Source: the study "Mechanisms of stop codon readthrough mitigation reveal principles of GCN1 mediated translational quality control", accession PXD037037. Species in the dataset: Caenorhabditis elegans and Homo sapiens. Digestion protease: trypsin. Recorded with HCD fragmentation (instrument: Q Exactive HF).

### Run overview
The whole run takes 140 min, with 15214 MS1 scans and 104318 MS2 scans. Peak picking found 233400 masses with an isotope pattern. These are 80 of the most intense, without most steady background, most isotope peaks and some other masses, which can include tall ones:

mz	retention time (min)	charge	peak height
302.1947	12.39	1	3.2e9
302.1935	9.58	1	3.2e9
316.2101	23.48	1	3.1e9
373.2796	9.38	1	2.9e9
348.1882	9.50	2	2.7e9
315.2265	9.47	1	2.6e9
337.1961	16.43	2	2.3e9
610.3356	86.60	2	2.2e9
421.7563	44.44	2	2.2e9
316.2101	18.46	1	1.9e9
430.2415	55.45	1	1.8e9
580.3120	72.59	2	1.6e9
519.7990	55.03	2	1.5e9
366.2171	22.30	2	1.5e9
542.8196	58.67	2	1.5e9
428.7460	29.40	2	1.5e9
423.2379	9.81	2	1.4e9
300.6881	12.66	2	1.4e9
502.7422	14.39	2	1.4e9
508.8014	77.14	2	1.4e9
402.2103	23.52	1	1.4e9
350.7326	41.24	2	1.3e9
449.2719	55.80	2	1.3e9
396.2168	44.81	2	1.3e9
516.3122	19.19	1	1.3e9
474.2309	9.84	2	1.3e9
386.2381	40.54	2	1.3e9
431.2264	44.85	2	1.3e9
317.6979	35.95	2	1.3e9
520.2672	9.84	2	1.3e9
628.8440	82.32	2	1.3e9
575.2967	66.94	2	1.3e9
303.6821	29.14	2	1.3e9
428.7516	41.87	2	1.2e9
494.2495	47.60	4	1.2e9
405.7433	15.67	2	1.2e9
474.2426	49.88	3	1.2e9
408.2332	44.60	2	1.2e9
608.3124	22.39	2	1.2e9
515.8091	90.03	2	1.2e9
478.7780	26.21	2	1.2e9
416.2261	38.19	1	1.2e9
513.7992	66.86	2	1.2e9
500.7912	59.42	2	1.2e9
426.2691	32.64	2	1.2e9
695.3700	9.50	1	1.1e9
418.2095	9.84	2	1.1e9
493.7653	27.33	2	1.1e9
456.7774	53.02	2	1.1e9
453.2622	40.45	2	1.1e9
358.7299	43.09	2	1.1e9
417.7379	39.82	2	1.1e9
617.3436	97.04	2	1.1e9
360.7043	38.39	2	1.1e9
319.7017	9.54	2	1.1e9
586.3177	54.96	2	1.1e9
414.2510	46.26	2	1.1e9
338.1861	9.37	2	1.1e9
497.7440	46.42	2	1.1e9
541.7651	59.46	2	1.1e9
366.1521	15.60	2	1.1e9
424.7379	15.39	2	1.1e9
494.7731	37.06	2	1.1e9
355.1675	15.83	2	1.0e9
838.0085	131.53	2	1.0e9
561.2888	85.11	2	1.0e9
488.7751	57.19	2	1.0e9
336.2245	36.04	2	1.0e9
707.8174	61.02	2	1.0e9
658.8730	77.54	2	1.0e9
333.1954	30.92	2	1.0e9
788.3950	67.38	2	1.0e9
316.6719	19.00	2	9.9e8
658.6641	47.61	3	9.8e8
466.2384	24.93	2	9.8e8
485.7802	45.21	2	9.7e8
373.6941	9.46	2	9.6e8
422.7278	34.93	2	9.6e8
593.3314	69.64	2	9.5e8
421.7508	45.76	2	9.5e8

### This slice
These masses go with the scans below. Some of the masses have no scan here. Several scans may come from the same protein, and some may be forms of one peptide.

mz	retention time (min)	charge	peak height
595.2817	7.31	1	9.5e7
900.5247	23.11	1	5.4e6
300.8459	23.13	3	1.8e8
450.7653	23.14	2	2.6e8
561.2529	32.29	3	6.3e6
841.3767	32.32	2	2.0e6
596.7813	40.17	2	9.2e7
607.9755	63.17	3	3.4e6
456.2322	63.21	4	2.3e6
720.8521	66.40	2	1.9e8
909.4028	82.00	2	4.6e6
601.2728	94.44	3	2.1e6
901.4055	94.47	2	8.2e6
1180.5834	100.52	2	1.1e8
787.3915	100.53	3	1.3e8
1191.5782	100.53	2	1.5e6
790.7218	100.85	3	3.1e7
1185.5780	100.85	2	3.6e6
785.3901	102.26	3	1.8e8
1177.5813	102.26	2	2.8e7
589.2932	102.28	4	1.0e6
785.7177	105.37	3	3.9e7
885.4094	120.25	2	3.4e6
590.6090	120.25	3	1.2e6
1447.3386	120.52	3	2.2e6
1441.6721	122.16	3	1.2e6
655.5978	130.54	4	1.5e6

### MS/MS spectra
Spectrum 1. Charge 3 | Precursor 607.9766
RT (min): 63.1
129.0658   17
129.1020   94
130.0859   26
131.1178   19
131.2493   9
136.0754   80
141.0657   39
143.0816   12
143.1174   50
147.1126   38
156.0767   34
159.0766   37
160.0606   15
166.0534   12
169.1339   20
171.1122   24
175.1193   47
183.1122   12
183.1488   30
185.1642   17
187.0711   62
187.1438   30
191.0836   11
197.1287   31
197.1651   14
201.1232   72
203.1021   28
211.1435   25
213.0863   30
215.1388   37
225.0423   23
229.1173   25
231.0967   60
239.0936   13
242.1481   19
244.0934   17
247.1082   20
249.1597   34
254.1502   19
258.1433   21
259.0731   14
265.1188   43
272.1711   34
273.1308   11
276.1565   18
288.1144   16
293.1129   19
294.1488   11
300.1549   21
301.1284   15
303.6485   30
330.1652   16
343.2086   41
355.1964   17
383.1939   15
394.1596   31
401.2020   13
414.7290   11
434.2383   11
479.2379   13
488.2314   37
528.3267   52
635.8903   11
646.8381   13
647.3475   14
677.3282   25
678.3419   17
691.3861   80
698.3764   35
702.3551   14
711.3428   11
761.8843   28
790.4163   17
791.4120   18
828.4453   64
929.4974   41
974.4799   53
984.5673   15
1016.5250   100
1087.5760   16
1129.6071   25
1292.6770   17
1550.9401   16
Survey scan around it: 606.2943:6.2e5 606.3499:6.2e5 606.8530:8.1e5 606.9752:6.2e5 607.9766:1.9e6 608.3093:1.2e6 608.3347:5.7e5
Peptide matches:
1. ADLTEYLSTHYK(+57.02)APR (90%)
From: Cytochrome b-c1 complex subunit 1, mitochondrial (UQCRC1, P31930, Homo sapiens)
Matched peaks:
1016.5250	y8
136.0754	imm. Y
691.3861	y5
828.4453	y6
187.0711	b2
528.3267	y4
175.1193	y1
343.2086	y3
929.4974	y7
159.0766	a2
272.1711	y2
394.1596	int. TEY
761.8843	y12++
1129.6071	y9
300.1549	b3
1292.6770	y10
330.1652	int. DLT
383.1939	b4-H2O
702.3551	y11-H2O++
401.2020	b4
646.8381	y10++
414.7290	y6++

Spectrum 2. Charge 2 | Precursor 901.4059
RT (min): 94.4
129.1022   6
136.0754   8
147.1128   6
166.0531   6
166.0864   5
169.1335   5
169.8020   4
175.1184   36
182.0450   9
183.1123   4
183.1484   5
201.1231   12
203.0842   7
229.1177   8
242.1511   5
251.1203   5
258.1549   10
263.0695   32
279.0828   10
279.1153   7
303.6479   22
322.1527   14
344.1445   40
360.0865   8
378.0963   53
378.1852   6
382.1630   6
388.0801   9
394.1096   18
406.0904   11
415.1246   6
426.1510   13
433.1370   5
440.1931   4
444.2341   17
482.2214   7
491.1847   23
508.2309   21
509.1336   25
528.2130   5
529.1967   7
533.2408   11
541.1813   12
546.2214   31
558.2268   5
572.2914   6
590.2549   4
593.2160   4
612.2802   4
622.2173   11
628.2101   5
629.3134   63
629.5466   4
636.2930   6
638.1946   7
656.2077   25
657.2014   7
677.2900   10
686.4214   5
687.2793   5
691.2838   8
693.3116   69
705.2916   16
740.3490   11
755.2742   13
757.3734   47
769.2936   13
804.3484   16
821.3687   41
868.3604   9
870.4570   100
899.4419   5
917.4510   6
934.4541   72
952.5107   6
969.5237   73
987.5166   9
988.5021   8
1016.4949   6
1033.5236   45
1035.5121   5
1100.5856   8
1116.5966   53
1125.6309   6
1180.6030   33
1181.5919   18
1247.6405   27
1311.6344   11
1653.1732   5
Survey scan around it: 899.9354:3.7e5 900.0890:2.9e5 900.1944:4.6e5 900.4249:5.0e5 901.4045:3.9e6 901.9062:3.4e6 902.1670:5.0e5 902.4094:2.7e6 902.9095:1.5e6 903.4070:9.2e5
Peptide matches:
1. IDDM(+15.99)MFVLQGQWM(+15.99)R (98%)
From: Cytochrome b-c1 complex subunit 1, mitochondrial (UQCRC1, P31930, Homo sapiens)
Matched peaks:
870.4570	y7-CH4SO
969.5237	y8-CH4SO
934.4541	y7
693.3116	y5
629.3134	y5-CH4SO
1116.5966	y9-CH4SO
378.0963	int. DDM(+15.99)
757.3734	y6-CH4SO
1033.5236	y8
821.3687	y6
344.1445	b3
175.1184	y1
1180.6030	y9
1247.6405	y10-CH4SO
509.1336	int. DDM(+15.99)M
491.1847	b4
508.2309	y3
394.1096	int. DM(+15.99)M
444.2341	y3-CH4SO
804.3484	y6-NH3
705.2916	b6-CH4SO
322.1527	y2
769.2936	b6
426.1510	int. M(+15.99)MF
541.1813	int. DM(+15.99)MF
201.1231	a2
622.2173	b5
1311.6344	y10
258.1549	y2-CH4SO
868.3604	b7
229.1177	b2
1016.4949	y8-NH3
636.2930	y4
572.2914	y4-CH4SO
378.1852	int. MFV

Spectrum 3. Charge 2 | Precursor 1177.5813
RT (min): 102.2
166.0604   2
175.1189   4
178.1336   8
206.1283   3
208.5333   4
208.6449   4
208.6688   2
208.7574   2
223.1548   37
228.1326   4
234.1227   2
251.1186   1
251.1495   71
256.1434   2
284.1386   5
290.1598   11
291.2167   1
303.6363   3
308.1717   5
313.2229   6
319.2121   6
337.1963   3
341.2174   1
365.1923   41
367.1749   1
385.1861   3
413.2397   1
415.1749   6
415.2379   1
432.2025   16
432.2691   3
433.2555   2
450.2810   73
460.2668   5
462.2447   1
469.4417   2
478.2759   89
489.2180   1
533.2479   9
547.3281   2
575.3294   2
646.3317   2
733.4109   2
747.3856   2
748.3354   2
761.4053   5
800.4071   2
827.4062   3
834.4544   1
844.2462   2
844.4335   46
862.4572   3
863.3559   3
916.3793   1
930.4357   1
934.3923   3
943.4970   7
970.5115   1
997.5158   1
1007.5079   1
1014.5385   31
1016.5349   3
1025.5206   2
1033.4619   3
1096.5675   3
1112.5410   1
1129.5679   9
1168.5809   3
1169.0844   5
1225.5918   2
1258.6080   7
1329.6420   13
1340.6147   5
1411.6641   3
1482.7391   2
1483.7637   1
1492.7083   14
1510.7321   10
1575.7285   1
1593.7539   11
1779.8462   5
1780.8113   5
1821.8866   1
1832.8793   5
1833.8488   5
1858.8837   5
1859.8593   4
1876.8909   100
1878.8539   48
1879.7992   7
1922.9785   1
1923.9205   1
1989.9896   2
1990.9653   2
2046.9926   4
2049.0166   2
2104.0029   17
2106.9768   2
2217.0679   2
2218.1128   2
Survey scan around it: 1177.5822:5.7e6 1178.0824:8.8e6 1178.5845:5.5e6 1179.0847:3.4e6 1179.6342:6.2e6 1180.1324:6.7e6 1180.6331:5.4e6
Peptide matches:
1. HLGGIPWTYAEDAVPTLTPC(+57.02)R (99%)
From: Cytochrome b-c1 complex subunit 1, mitochondrial (UQCRC1, P31930, Homo sapiens)
Matched peaks:
1876.8909	y16
478.2759	b5
450.2810	a5
251.1495	b2
844.4335	y7
365.1923	b4
223.1548	a2
1014.5385	y9
2104.0029	y19
432.2025	y3
1492.7083	y13
1329.6420	y12
290.1598	b3-H2O
1593.7539	y14
1510.7321	b14
1129.5679	y10
533.2479	y4
943.4970	y8
1258.6080	y11
415.1749	y3-NH3
1858.8837	y16-H2O
1779.8462	y15
761.4053	b7
308.1717	b3
460.2668	b5-H2O
1169.0844	p-H2O++ isotope
1340.6147	b12
284.1386	int. PW
1859.8593	y16-NH3
175.1189	y1
228.1326	int. LGG
2046.9926	y18
862.4572	b8
1411.6641	b13
827.4062	y7-NH3
337.1963	a4
385.1861	int. PWT
1168.5809	p-H2O++
1096.5675	b10
256.1434	int. PW-CO
733.4109	a7
646.3317	y5
1025.5206	b9
575.3294	b6
1225.5918	b11
747.3856	y6
1989.9896	y17
1482.7391	a14
1112.5410	y10-NH3
367.1749	int. PWT-H2O
1922.9785	b18
930.4357	y16-NH3++
1007.5079	b9-H2O
413.2397	int. PTLT
1575.7285	y14-H2O
997.5158	y9-NH3
341.2174	int. LGGI

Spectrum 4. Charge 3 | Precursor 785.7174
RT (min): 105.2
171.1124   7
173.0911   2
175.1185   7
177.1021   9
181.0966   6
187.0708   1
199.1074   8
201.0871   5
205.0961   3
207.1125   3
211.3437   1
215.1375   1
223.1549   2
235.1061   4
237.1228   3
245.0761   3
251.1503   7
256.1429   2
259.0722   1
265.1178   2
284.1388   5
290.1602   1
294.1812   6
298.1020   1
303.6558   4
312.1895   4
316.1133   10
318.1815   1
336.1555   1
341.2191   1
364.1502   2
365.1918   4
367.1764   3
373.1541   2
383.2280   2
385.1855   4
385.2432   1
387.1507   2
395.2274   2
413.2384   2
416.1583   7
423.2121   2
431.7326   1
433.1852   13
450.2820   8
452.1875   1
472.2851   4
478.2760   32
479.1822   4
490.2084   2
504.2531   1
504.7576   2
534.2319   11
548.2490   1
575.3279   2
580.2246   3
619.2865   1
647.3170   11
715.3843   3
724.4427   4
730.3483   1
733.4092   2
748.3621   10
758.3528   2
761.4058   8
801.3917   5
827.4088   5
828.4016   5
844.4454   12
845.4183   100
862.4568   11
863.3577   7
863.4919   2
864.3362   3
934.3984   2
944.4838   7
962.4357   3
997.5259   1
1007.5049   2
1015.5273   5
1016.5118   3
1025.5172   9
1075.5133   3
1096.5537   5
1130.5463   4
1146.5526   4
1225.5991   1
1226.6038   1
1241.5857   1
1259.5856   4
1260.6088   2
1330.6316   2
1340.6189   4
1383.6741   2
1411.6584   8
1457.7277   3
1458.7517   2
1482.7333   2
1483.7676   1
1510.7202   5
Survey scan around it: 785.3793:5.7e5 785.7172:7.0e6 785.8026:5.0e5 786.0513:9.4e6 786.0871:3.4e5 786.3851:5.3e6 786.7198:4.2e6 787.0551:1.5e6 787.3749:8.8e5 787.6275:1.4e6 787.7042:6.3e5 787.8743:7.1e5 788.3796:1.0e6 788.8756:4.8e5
Peptide matches: none found

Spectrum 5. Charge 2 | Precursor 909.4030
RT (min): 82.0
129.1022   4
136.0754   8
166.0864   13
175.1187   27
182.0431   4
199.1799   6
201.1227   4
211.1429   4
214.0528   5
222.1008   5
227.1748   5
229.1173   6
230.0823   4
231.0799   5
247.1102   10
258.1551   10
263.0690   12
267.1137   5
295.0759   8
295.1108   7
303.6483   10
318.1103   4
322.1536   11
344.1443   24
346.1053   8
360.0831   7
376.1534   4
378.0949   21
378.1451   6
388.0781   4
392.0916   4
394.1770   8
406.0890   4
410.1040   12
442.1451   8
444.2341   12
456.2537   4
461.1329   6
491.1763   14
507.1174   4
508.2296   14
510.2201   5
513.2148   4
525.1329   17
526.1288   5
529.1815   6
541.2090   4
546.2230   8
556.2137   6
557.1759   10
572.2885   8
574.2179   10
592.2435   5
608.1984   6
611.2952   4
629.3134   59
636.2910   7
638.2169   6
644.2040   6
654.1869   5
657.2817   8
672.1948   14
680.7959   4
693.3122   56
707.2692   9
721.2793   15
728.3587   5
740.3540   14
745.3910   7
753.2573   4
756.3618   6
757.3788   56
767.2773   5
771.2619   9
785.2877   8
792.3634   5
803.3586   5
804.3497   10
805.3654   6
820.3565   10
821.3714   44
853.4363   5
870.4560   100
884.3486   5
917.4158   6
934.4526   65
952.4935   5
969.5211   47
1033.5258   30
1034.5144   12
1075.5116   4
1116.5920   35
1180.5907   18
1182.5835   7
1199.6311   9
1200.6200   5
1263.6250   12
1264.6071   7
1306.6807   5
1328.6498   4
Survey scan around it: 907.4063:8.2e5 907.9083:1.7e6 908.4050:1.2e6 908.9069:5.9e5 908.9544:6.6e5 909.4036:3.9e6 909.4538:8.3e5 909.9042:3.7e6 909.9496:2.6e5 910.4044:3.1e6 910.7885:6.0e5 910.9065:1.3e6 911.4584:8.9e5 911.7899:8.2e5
Against scan 2, this peptide measures about 15.99 Da heavier. Shared peaks include that scan's y2, y3, y4, y5, y6, y7, y8 and y9. Shifted by that mass: scan 2's b5 to 638.2169, b6 to 785.2877, b7 to 884.3486.
Peptide matches:
1. IDDMM(+31.99)FVLQGQWM(+15.99)R (75%)
2. IDDM(+31.99)MFVLQGQWM(+15.99)R (15%)
The peaks do not settle the modification site.
From: Cytochrome b-c1 complex subunit 1, mitochondrial (UQCRC1, P31930, Homo sapiens)
Matched peaks (best match):
870.4560	y7-CH4SO
934.4526	y7
629.3134	y5-CH4SO
693.3122	y5
969.5211	y8-CH4SO
821.3714	y6
1116.5920	y9-CH4SO
1033.5258	y8
175.1187	y1
344.1443	b3
1180.5907	y9
525.1329	int. DDMM(+31.99)
508.2296	y3
410.1040	int. DMM(+31.99)
444.2341	y3-CH4SO
322.1536	y2
557.1759	int. DMM(+31.99)F
804.3497	y6-NH3
258.1551	y2-CH4SO
785.2877	b6
572.2885	y4-CH4SO
442.1451	int. MM(+31.99)F
636.2910	y4
638.2169	b5
229.1173	b2
884.3486	b7
767.2773	b6-H2O
201.1227	a2

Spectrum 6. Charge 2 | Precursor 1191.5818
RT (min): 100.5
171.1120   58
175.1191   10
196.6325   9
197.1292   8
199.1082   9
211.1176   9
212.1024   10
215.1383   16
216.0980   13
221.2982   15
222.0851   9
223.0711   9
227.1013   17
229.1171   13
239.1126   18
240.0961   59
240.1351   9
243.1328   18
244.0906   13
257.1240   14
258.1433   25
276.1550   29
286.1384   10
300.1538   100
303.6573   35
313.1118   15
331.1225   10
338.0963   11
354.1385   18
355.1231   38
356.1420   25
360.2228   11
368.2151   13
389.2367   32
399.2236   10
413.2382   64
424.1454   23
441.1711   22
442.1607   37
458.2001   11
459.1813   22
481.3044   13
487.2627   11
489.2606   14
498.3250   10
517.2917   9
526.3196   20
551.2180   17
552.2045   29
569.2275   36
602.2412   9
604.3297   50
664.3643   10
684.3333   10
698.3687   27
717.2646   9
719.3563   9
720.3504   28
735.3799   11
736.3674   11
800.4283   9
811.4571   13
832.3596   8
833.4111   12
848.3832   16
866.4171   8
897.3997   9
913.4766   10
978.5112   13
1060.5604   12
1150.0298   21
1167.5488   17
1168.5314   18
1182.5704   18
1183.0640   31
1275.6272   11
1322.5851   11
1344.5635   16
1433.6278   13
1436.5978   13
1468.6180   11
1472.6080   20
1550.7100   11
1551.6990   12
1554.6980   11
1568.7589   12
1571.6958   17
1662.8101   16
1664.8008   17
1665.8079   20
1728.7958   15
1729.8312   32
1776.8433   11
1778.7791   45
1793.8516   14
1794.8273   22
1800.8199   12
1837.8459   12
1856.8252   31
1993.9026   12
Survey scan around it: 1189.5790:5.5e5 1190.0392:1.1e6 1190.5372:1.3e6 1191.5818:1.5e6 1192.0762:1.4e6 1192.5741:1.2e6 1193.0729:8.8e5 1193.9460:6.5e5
Peptide matches: no peptide assigned

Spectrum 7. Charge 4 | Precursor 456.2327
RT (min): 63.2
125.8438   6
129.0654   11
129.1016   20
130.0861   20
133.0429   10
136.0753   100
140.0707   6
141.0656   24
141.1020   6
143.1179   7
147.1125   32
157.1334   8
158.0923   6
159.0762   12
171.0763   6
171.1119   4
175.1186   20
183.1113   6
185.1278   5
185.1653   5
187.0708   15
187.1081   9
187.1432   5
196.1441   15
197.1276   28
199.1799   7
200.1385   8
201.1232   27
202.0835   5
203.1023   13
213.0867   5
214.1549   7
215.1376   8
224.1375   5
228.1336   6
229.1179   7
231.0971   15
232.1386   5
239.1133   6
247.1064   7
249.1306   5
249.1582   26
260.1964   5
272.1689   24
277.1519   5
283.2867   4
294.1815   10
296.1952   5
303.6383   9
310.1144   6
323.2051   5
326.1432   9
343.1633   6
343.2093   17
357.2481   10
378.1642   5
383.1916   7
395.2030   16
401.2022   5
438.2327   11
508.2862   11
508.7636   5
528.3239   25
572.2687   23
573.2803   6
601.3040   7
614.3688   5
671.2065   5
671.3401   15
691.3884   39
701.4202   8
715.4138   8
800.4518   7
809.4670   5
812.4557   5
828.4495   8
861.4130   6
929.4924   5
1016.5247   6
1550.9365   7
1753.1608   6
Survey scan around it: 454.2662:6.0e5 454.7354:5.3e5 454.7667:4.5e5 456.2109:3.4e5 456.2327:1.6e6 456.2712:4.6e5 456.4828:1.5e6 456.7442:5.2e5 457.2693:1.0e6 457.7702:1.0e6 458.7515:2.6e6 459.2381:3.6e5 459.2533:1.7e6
Same neutral mass as scan 1, at another charge and at about the same time. The peaks in common include that scan's y1, y2, y3, y4, y5, y6, y7 and y8.
Peptide matches:
1. ADLTEYLSTHYK(+57.02)APR (90%)
From: Cytochrome b-c1 complex subunit 1, mitochondrial (UQCRC1, P31930, Homo sapiens)
Matched peaks:
136.0753	imm. Y
691.3884	y5
528.3239	y4
272.1689	y2
175.1186	y1
343.2093	y3
187.0708	b2
159.0762	a2
326.1432	int. STH
828.4495	y6
383.1916	b4-H2O
1016.5247	y8
158.0923	y1-NH3
929.4924	y7
508.7636	y8++
401.2022	b4

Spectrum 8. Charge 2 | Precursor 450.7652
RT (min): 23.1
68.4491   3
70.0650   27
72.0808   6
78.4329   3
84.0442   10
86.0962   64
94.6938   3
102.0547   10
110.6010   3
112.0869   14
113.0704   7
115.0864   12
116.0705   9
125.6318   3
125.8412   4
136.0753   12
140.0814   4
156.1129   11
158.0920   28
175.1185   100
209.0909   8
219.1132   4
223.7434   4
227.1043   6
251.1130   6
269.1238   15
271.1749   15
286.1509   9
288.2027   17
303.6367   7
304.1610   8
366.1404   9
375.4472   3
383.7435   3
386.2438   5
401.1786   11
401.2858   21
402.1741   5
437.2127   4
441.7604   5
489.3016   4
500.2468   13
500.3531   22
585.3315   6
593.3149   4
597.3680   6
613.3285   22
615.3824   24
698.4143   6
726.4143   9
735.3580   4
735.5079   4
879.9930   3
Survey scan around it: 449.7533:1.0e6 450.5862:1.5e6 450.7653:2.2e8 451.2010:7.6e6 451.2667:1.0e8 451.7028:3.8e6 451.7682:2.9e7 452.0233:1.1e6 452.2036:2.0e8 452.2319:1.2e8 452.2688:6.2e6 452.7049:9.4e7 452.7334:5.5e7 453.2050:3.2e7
Peptide matches:
1. ERDVILR (99%)
From: Cytochrome b-c1 complex subunit 1, mitochondrial (UQCRC1, P31930, Homo sapiens)
Matched peaks:
175.1185	y1
86.0962	imm. L/I
158.0920	y1-NH3
615.3824	y5
613.3285	b5
500.3531	y4
401.2858	y3
288.2027	y2
269.1238	b2-NH3
271.1749	y2-NH3
112.0869	imm. R-NH3
500.2468	b4
401.1786	b3
102.0547	a1
84.0442	imm. E-H2O
286.1509	b2
726.4143	b6
585.3315	a5
597.3680	y5-H2O
698.4143	a6
72.0808	imm. V
386.2438	y6++
441.7604	p-H2O++

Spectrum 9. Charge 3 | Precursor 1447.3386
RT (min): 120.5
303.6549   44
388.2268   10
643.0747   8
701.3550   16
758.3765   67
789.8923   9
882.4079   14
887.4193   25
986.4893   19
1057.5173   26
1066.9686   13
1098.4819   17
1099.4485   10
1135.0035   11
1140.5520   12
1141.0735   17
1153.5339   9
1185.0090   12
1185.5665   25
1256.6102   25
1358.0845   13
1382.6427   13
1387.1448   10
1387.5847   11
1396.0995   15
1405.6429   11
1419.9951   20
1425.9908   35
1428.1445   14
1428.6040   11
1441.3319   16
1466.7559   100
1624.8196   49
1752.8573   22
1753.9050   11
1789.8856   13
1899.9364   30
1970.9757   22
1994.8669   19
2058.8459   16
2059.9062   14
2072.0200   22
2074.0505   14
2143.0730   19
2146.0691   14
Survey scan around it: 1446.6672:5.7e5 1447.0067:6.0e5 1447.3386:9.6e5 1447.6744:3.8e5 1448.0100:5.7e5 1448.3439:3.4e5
Peptide matches:
1. EM(+15.99)QEN(+0.98)DASMRDVVFNYLHATAFQGTPLAQAVEGPSENVR via the M+1 peak (30%)
2. EM(+15.99)QENDASMRDVVFN(+0.98)YLHATAFQGTPLAQAVEGPSENVR via the M+1 peak (25%)
3. EMQENDASM(+15.99)RDVVFNYLHATAFQGTPLAQAVEGPSENVR via the M+2 peak (15%)
4. EM(+15.99)QENDASMRDVVFNYLHATAFQGTPLAQAVEGPSENVR via the M+2 peak (15%)
From: Cytochrome b-c1 complex subunit 1, mitochondrial (UQCRC1, P31930, Homo sapiens), if the peptide is right
Matched peaks (best match):
1466.7559	y14
758.3765	y7
1624.8196	y16
1899.9364	y18
1057.5173	y10
1256.6102	y12
1185.5665	y11
887.4193	y8
2072.0200	y20
1970.9757	y19
1752.8573	y17
2143.0730	y21
986.4893	y9
701.3550	y6
1441.3319	p-NH3+++
1428.1445	b25-H2O++
2059.9062	b17
1358.0845	b23++
1185.0090	b20++
1140.5520	y22++
1428.6040	b25-NH3++
388.2268	y3

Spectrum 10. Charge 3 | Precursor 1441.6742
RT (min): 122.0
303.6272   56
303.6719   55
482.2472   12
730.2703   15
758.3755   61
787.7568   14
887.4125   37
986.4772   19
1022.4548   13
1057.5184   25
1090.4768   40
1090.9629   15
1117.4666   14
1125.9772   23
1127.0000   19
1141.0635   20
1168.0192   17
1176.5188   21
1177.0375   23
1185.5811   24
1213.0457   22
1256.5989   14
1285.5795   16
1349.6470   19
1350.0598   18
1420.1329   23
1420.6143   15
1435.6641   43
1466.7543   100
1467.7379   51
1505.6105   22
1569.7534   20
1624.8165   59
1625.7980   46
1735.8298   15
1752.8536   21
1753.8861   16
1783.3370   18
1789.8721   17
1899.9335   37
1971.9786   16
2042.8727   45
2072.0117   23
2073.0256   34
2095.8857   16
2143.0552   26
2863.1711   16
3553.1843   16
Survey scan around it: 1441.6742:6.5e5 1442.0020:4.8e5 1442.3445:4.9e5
Peptide matches:
1. EMQENDASMRDVVFNYLHATAFQGTPLAQAVEGPSENVR via the M+1 peak (45%)
2. EMQENDASMRDVVFNYLHATAFQ(+0.98)GTPLAQAVEGPSENVR (40%)
Either deamidation, or the instrument picked a heavier isotope.
From: Cytochrome b-c1 complex subunit 1, mitochondrial (UQCRC1, P31930, Homo sapiens)
Matched peaks (best match):
1466.7543	y14
758.3755	y7
1624.8165	y16
2042.8727	b17
1435.6641	p-NH3+++
1090.4768	b18++
1899.9335	y18
887.4125	y8
2073.0256	y20 isotope
2143.0552	y21
1057.5184	y10
1185.5811	y11
1125.9772	b19++
2072.0117	y20
1420.1329	b25-NH3++
1505.6105	b13
1752.8536	y17
1176.5188	b20++
986.4772	y9
1168.0192	b20-NH3++
1285.5795	b22++
1735.8298	y17-NH3
1256.5989	y12
1117.4666	b19-NH3++

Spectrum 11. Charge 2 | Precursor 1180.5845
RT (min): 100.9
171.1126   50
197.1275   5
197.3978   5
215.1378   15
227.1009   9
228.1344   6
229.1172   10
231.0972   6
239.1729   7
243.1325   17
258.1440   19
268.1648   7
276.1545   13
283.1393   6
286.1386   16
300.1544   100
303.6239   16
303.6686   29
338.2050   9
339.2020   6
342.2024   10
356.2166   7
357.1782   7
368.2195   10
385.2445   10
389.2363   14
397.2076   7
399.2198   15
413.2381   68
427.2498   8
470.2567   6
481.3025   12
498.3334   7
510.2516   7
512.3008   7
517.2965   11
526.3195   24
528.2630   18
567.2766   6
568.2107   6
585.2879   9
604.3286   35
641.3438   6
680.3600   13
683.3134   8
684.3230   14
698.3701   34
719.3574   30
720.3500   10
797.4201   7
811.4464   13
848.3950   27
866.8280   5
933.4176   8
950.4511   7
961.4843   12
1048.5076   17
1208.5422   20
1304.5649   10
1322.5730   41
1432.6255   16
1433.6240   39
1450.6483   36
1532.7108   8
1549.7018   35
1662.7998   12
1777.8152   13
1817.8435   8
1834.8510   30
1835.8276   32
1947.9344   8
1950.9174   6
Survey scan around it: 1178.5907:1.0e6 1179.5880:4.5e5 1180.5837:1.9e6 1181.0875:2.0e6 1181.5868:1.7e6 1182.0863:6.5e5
Peptide matches:
1. AVELLGDIVQNC(+57.02)SLEDSQIEK (99%)
From: Cytochrome b-c1 complex subunit 1, mitochondrial (UQCRC1, P31930, Homo sapiens)
Matched peaks:
300.1544	b3
413.2381	b4
171.1126	b2
1322.5730	y11
1433.6240	y12-NH3
1450.6483	y12
1549.7018	y13
604.3286	y5
698.3701	b7
719.3574	y6
1834.8510	y16
848.3950	y7
526.3195	b5
1208.5422	y10
258.1440	y2-H2O
243.1325	int. EL
1048.5076	y9
286.1386	int. LGD
1432.6255	y12-H2O
215.1378	int. EL-CO
399.2198	int. LLGD
389.2363	y3
1777.8152	y15
811.4464	b8
680.3600	b7-H2O
276.1545	y2
1662.7998	y14
961.4843	y8
517.2965	y4
385.2445	a4
229.1172	int. VE
1304.5649	y11-H2O
342.2024	int. VEL
338.2050	int. ELL-H2O
1817.8435	y16-NH3
1947.9344	y17
1532.7108	y13-NH3
356.2166	int. ELL
228.1344	int. VQ

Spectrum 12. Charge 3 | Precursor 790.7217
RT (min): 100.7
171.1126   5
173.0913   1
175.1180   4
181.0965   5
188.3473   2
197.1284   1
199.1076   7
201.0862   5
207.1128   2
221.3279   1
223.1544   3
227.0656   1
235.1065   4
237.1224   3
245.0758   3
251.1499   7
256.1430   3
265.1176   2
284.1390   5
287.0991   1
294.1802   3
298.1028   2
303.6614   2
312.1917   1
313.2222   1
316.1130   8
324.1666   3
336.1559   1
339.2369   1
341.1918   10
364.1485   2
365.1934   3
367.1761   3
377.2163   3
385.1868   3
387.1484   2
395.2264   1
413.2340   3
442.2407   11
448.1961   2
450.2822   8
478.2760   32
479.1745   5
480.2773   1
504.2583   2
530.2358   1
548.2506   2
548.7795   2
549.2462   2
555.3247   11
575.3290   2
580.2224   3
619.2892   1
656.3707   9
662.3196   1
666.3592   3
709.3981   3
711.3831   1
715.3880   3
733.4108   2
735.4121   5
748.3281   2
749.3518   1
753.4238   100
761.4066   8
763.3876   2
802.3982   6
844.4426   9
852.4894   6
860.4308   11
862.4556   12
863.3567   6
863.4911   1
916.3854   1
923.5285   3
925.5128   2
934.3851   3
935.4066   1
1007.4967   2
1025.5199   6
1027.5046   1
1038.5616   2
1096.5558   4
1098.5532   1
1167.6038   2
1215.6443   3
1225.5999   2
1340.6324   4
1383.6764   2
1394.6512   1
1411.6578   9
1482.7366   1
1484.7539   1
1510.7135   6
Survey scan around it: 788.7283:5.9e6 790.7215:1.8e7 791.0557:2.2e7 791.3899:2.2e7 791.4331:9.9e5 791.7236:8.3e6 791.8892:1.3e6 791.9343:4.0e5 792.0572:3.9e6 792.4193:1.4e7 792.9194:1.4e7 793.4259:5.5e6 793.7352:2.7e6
Compared with scan 3, the neutral mass is about 16.00 Da heavier. Shared peaks include that scan's b8, b9, b10, b11, b12, b13, b14 and y1. Shifted by that mass: that scan's y3 to 448.1961, y4 to 549.2462, y5 to 662.3196, y7 to 860.4308.
Peptide matches:
1. HLGGIPWTYAEDAVPTLTP(+15.99)C(+57.02)R (90%)
From: Cytochrome b-c1 complex subunit 1, mitochondrial (UQCRC1, P31930, Homo sapiens)
Matched peaks:
478.2760	b5
862.4556	b8
860.4308	y7
1411.6578	b13
844.4426	b8-H2O
316.1130	int. AED
450.2822	a5
761.4066	b7
251.1499	b2
1025.5199	b9
1510.7135	b14
479.1745	int. YAED
1340.6324	b12
1096.5558	b10
175.1180	y1
385.1868	int. PWT
294.1802	int. PTL-H2O
365.1934	b4
223.1544	a2
367.1761	int. PWT-H2O
448.1961	y3
298.1028	int. AED-H2O
504.2583	b9-H2O++
748.3281	int. PWTYAE
549.2462	y4
1225.5999	b11
364.1485	int. YAE
733.4108	a7
548.7795	b10++
575.3290	b6
387.1484	int. AEDA
548.2506	int. PWTY
1007.4967	b9-H2O
312.1917	int. PTL
619.2892	int. PWTYA
336.1559	int. TYA
662.3196	y5
1482.7366	a14

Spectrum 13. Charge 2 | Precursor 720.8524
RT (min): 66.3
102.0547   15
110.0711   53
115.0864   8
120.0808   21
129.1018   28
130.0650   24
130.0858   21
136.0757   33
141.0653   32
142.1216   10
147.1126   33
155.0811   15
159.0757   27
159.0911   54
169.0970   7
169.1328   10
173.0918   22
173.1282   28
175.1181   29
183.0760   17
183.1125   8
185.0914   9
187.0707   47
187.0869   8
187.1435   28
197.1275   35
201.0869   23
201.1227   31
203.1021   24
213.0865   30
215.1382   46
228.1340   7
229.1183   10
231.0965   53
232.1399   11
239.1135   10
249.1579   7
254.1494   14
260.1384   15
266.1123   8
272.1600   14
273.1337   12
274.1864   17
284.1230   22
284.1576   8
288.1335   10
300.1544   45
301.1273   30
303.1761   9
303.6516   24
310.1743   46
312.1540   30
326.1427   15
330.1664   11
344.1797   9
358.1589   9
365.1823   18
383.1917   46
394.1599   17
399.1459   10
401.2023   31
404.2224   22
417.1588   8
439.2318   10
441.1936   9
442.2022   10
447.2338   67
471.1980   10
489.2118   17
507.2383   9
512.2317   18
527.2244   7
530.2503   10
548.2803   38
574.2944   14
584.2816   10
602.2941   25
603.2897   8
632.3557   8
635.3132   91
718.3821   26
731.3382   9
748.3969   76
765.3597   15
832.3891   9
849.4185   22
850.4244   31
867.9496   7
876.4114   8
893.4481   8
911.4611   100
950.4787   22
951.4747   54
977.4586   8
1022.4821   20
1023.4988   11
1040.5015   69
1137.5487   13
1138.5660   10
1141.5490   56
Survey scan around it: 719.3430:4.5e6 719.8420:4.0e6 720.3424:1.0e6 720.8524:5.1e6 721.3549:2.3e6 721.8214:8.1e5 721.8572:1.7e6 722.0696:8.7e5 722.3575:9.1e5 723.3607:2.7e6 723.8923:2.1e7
Compared with scan 7, the neutral mass is about 381.21 Da lighter. Recurring here: scan 7's b2 and b4. Moved by the same mass: scan 7's y4 to 147.1126 (y1 here), y5 to 310.1743 (y2 here), y6 to 447.2338 (y3 here), y7 to 548.2803 (y4 here), y8 to 635.3132 (y5 here).
Peptide matches:
1. ADLTEYLSTHYK (99%)
From: Cytochrome b-c1 complex subunit 1, mitochondrial (UQCRC1, P31930, Homo sapiens)
Matched peaks:
911.4611	y7
635.3132	y5
748.3969	y6
1040.5015	y8
447.2338	y3
1141.5490	y9
110.0711	imm. H
231.0965	int. TE
187.0707	b2
383.1917	b4-H2O
310.1743	y2
215.1382	int. LT
300.1544	b3
548.2803	y4
197.1275	int. LT-H2O
147.1126	y1
136.0757	imm. Y
201.1227	int. LS
401.2023	b4
312.1540	int. DLT-H2O
301.1273	int. HY
213.0865	int. TE-H2O
129.1018	y1-H2O
173.1282	int. LS-CO
187.1435	int. LT-CO
159.0757	a2
203.1021	int. TE-CO
130.0858	y1-NH3
1022.4821	y8-H2O
512.2317	b5-H2O
394.1599	int. TEY
489.2118	int. STHY
102.0547	imm. E
326.1427	int. STH
272.1600	a3
273.1337	int. HY-CO
330.1664	int. DLT
229.1183	int. DL
439.2318	int. LSTH
239.1135	int. TH
344.1797	int. LTE
893.4481	y7-H2O
183.1125	int. LS-H2O

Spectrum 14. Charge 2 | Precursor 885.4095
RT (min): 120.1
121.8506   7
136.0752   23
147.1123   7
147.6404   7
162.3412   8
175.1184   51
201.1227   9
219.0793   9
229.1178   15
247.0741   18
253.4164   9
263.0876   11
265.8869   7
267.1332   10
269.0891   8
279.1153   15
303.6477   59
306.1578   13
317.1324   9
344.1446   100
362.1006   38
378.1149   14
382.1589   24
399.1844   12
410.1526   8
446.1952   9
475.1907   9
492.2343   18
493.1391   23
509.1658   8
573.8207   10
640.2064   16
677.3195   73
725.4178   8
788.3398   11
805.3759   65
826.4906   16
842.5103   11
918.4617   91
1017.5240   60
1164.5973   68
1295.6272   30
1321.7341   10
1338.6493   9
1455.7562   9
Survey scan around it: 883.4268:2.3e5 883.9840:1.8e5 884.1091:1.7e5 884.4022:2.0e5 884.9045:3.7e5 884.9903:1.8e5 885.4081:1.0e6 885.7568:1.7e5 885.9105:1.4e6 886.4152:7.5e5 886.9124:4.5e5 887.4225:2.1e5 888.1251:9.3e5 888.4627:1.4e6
Compared with scan 2, this peptide measures about 31.99 Da lighter. Shared peaks include scan 2's b2, b3 and y1.
Peptide matches:
1. IDDMMFVLQGQWMR (99%)
From: Cytochrome b-c1 complex subunit 1, mitochondrial (UQCRC1, P31930, Homo sapiens)
Matched peaks:
344.1446	b3
918.4617	y7
677.3195	y5
1164.5973	y9
805.3759	y6
1017.5240	y8
175.1184	y1
362.1006	int. DDM
1295.6272	y10
493.1391	int. DDMM
247.0741	int. DM
492.2343	y3
279.1153	int. MF
229.1178	b2
378.1149	int. DMM
306.1578	y2
788.3398	y6-NH3
263.0876	int. MM
475.1907	b4
219.0793	int. DM-CO
201.1227	a2
410.1526	int. MMF

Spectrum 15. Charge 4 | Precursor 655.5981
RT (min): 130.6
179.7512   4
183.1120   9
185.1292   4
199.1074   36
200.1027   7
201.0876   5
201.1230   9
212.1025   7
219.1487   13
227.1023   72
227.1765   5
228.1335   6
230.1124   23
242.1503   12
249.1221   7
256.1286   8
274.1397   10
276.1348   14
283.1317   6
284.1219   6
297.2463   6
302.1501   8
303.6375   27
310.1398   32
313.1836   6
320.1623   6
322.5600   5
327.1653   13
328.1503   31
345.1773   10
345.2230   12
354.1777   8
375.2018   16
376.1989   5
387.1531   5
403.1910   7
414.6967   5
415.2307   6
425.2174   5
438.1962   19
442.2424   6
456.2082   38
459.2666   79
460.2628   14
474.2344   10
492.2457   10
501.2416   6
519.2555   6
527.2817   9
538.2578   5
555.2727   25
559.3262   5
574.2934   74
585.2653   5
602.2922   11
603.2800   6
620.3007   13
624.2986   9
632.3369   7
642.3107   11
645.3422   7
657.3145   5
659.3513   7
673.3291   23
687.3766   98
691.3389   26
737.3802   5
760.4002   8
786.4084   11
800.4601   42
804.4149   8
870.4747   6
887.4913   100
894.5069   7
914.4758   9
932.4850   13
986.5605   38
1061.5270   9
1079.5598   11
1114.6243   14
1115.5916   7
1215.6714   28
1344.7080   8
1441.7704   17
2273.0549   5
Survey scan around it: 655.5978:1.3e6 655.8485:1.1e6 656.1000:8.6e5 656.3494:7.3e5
Peptide matches:
1. TATFAQALQFVPETQVSLLDNGLR (95%)
From: Cytochrome b-c1 complex subunit 1, mitochondrial (UQCRC1, P31930, Homo sapiens)
Matched peaks:
887.4913	y8
687.3766	y6
459.2666	y4
574.2934	y5
227.1023	int. PE
800.4601	y7
986.5605	y9
456.2082	int. PETQ
199.1074	int. PE-CO
310.1398	int. PET-H2O
328.1503	int. PET
1215.6714	y11
691.3389	b7
555.2727	int. PETQV
230.1124	int. TQ
673.3291	b7-H2O
1441.7704	y13
375.2018	int. QFV
1114.6243	y10
276.1348	int. QF
620.3007	b6
932.4850	b9
242.1503	int. LQ
345.2230	y3
1079.5598	b10
786.4084	b8-H2O
602.2922	b6-H2O
642.3107	int. PETQVS
474.2344	b5-H2O
492.2457	b5
274.1397	b3
1061.5270	b10-H2O
201.1230	int. SL
914.4758	b9-H2O
183.1120	int. SL-H2O
804.4149	b8
302.1501	int. ATF-H2O
1344.7080	y12
256.1286	b3-H2O
200.1027	int. AQ
249.1221	int. TF
403.1910	b4-H2O
212.1025	int. TQ-H2O
442.2424	y4-NH3
313.1836	int. QAL
320.1623	int. ATF
603.2800	b6-NH3
870.4747	y8-NH3
228.1335	int. QV
227.1765	int. LL
185.1292	int. AL

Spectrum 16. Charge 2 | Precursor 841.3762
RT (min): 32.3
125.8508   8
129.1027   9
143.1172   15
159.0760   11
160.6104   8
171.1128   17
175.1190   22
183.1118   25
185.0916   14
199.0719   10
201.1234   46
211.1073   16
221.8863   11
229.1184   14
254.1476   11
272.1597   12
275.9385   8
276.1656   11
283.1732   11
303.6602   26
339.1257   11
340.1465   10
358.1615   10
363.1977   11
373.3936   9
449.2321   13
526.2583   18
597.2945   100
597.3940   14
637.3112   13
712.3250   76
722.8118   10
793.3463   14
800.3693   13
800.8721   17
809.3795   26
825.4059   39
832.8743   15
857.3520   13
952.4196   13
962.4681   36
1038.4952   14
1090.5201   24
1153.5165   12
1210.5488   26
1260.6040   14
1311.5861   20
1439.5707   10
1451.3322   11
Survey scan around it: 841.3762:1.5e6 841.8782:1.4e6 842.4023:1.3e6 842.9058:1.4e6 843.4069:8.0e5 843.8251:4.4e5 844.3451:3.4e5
Peptide matches:
1. EVESM(+15.99)GAHLN(+0.98)AYSTR (99%)
From: Cytochrome b-c1 complex subunit 1, mitochondrial (UQCRC1, P31930, Homo sapiens)
Matched peaks:
597.2945	y5
712.3250	y6
201.1234	a2
825.4059	y7
962.4681	y8
809.3795	p-CH4SO++
1090.5201	y10
175.1190	y1
526.2583	y4
211.1073	b2-H2O
832.8743	p-NH3++
793.3463	b8-CH4SO
229.1184	b2
857.3520	b8
952.4196	b9-H2O
363.1977	y3
276.1656	y2
358.1615	b3
340.1465	b3-H2O

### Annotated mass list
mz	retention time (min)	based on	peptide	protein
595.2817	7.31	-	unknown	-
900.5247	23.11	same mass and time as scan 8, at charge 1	ERDVILR	UQCRC1
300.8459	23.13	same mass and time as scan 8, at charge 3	ERDVILR	UQCRC1
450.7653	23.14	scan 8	ERDVILR	UQCRC1
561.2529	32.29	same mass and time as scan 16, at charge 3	EVESM(+15.99)GAHLN(+0.98)AYSTR	UQCRC1
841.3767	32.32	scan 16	EVESM(+15.99)GAHLN(+0.98)AYSTR	UQCRC1
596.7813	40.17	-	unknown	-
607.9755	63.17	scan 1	ADLTEYLSTHYK(+57.02)APR	UQCRC1
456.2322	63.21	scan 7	ADLTEYLSTHYK(+57.02)APR	UQCRC1
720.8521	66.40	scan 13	ADLTEYLSTHYK	UQCRC1
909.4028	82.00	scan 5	IDDMM(+31.99)FVLQGQWM(+15.99)R (site uncertain)	UQCRC1
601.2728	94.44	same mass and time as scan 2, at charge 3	IDDM(+15.99)MFVLQGQWM(+15.99)R	UQCRC1
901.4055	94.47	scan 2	IDDM(+15.99)MFVLQGQWM(+15.99)R	UQCRC1
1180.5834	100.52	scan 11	AVELLGDIVQNC(+57.02)SLEDSQIEK	UQCRC1
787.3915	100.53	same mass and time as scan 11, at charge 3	AVELLGDIVQNC(+57.02)SLEDSQIEK	UQCRC1
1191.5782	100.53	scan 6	unknown	-
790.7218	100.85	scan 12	HLGGIPWTYAEDAVPTLTP(+15.99)C(+57.02)R	UQCRC1
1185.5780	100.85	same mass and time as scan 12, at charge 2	HLGGIPWTYAEDAVPTLTP(+15.99)C(+57.02)R	UQCRC1
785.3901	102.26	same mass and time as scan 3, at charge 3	HLGGIPWTYAEDAVPTLTPC(+57.02)R	UQCRC1
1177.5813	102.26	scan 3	HLGGIPWTYAEDAVPTLTPC(+57.02)R	UQCRC1
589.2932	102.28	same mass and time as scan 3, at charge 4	HLGGIPWTYAEDAVPTLTPC(+57.02)R	UQCRC1
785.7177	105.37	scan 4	unknown	-
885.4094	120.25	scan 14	IDDMMFVLQGQWMR	UQCRC1
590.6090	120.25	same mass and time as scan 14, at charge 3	IDDMMFVLQGQWMR	UQCRC1
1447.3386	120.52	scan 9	EM(+15.99)QEN(+0.98)DASMRDVVFNYLHATAFQGTPLAQAVEGPSENVR via the M+1 peak (only a guess)	UQCRC1, if the peptide is right
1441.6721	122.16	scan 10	EMQENDASMRDVVFNYLHATAFQGTPLAQAVEGPSENVR via the M+1 peak (uncertain)	UQCRC1
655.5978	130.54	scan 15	TATFAQALQFVPETQVSLLDNGLR	UQCRC1

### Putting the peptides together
- Scans 1, 2, 3, 5, 7, 8, 10, 11, 12, 13, 14, 15 and 16: 9 peptides of Cytochrome b-c1 complex subunit 1, mitochondrial (UQCRC1, P31930, Homo sapiens). These scans cover residues 35-58, 112-126, 143-209, 214-228, 249-269 and 365-378 of its 480 residues. Scan 9 may belong here too.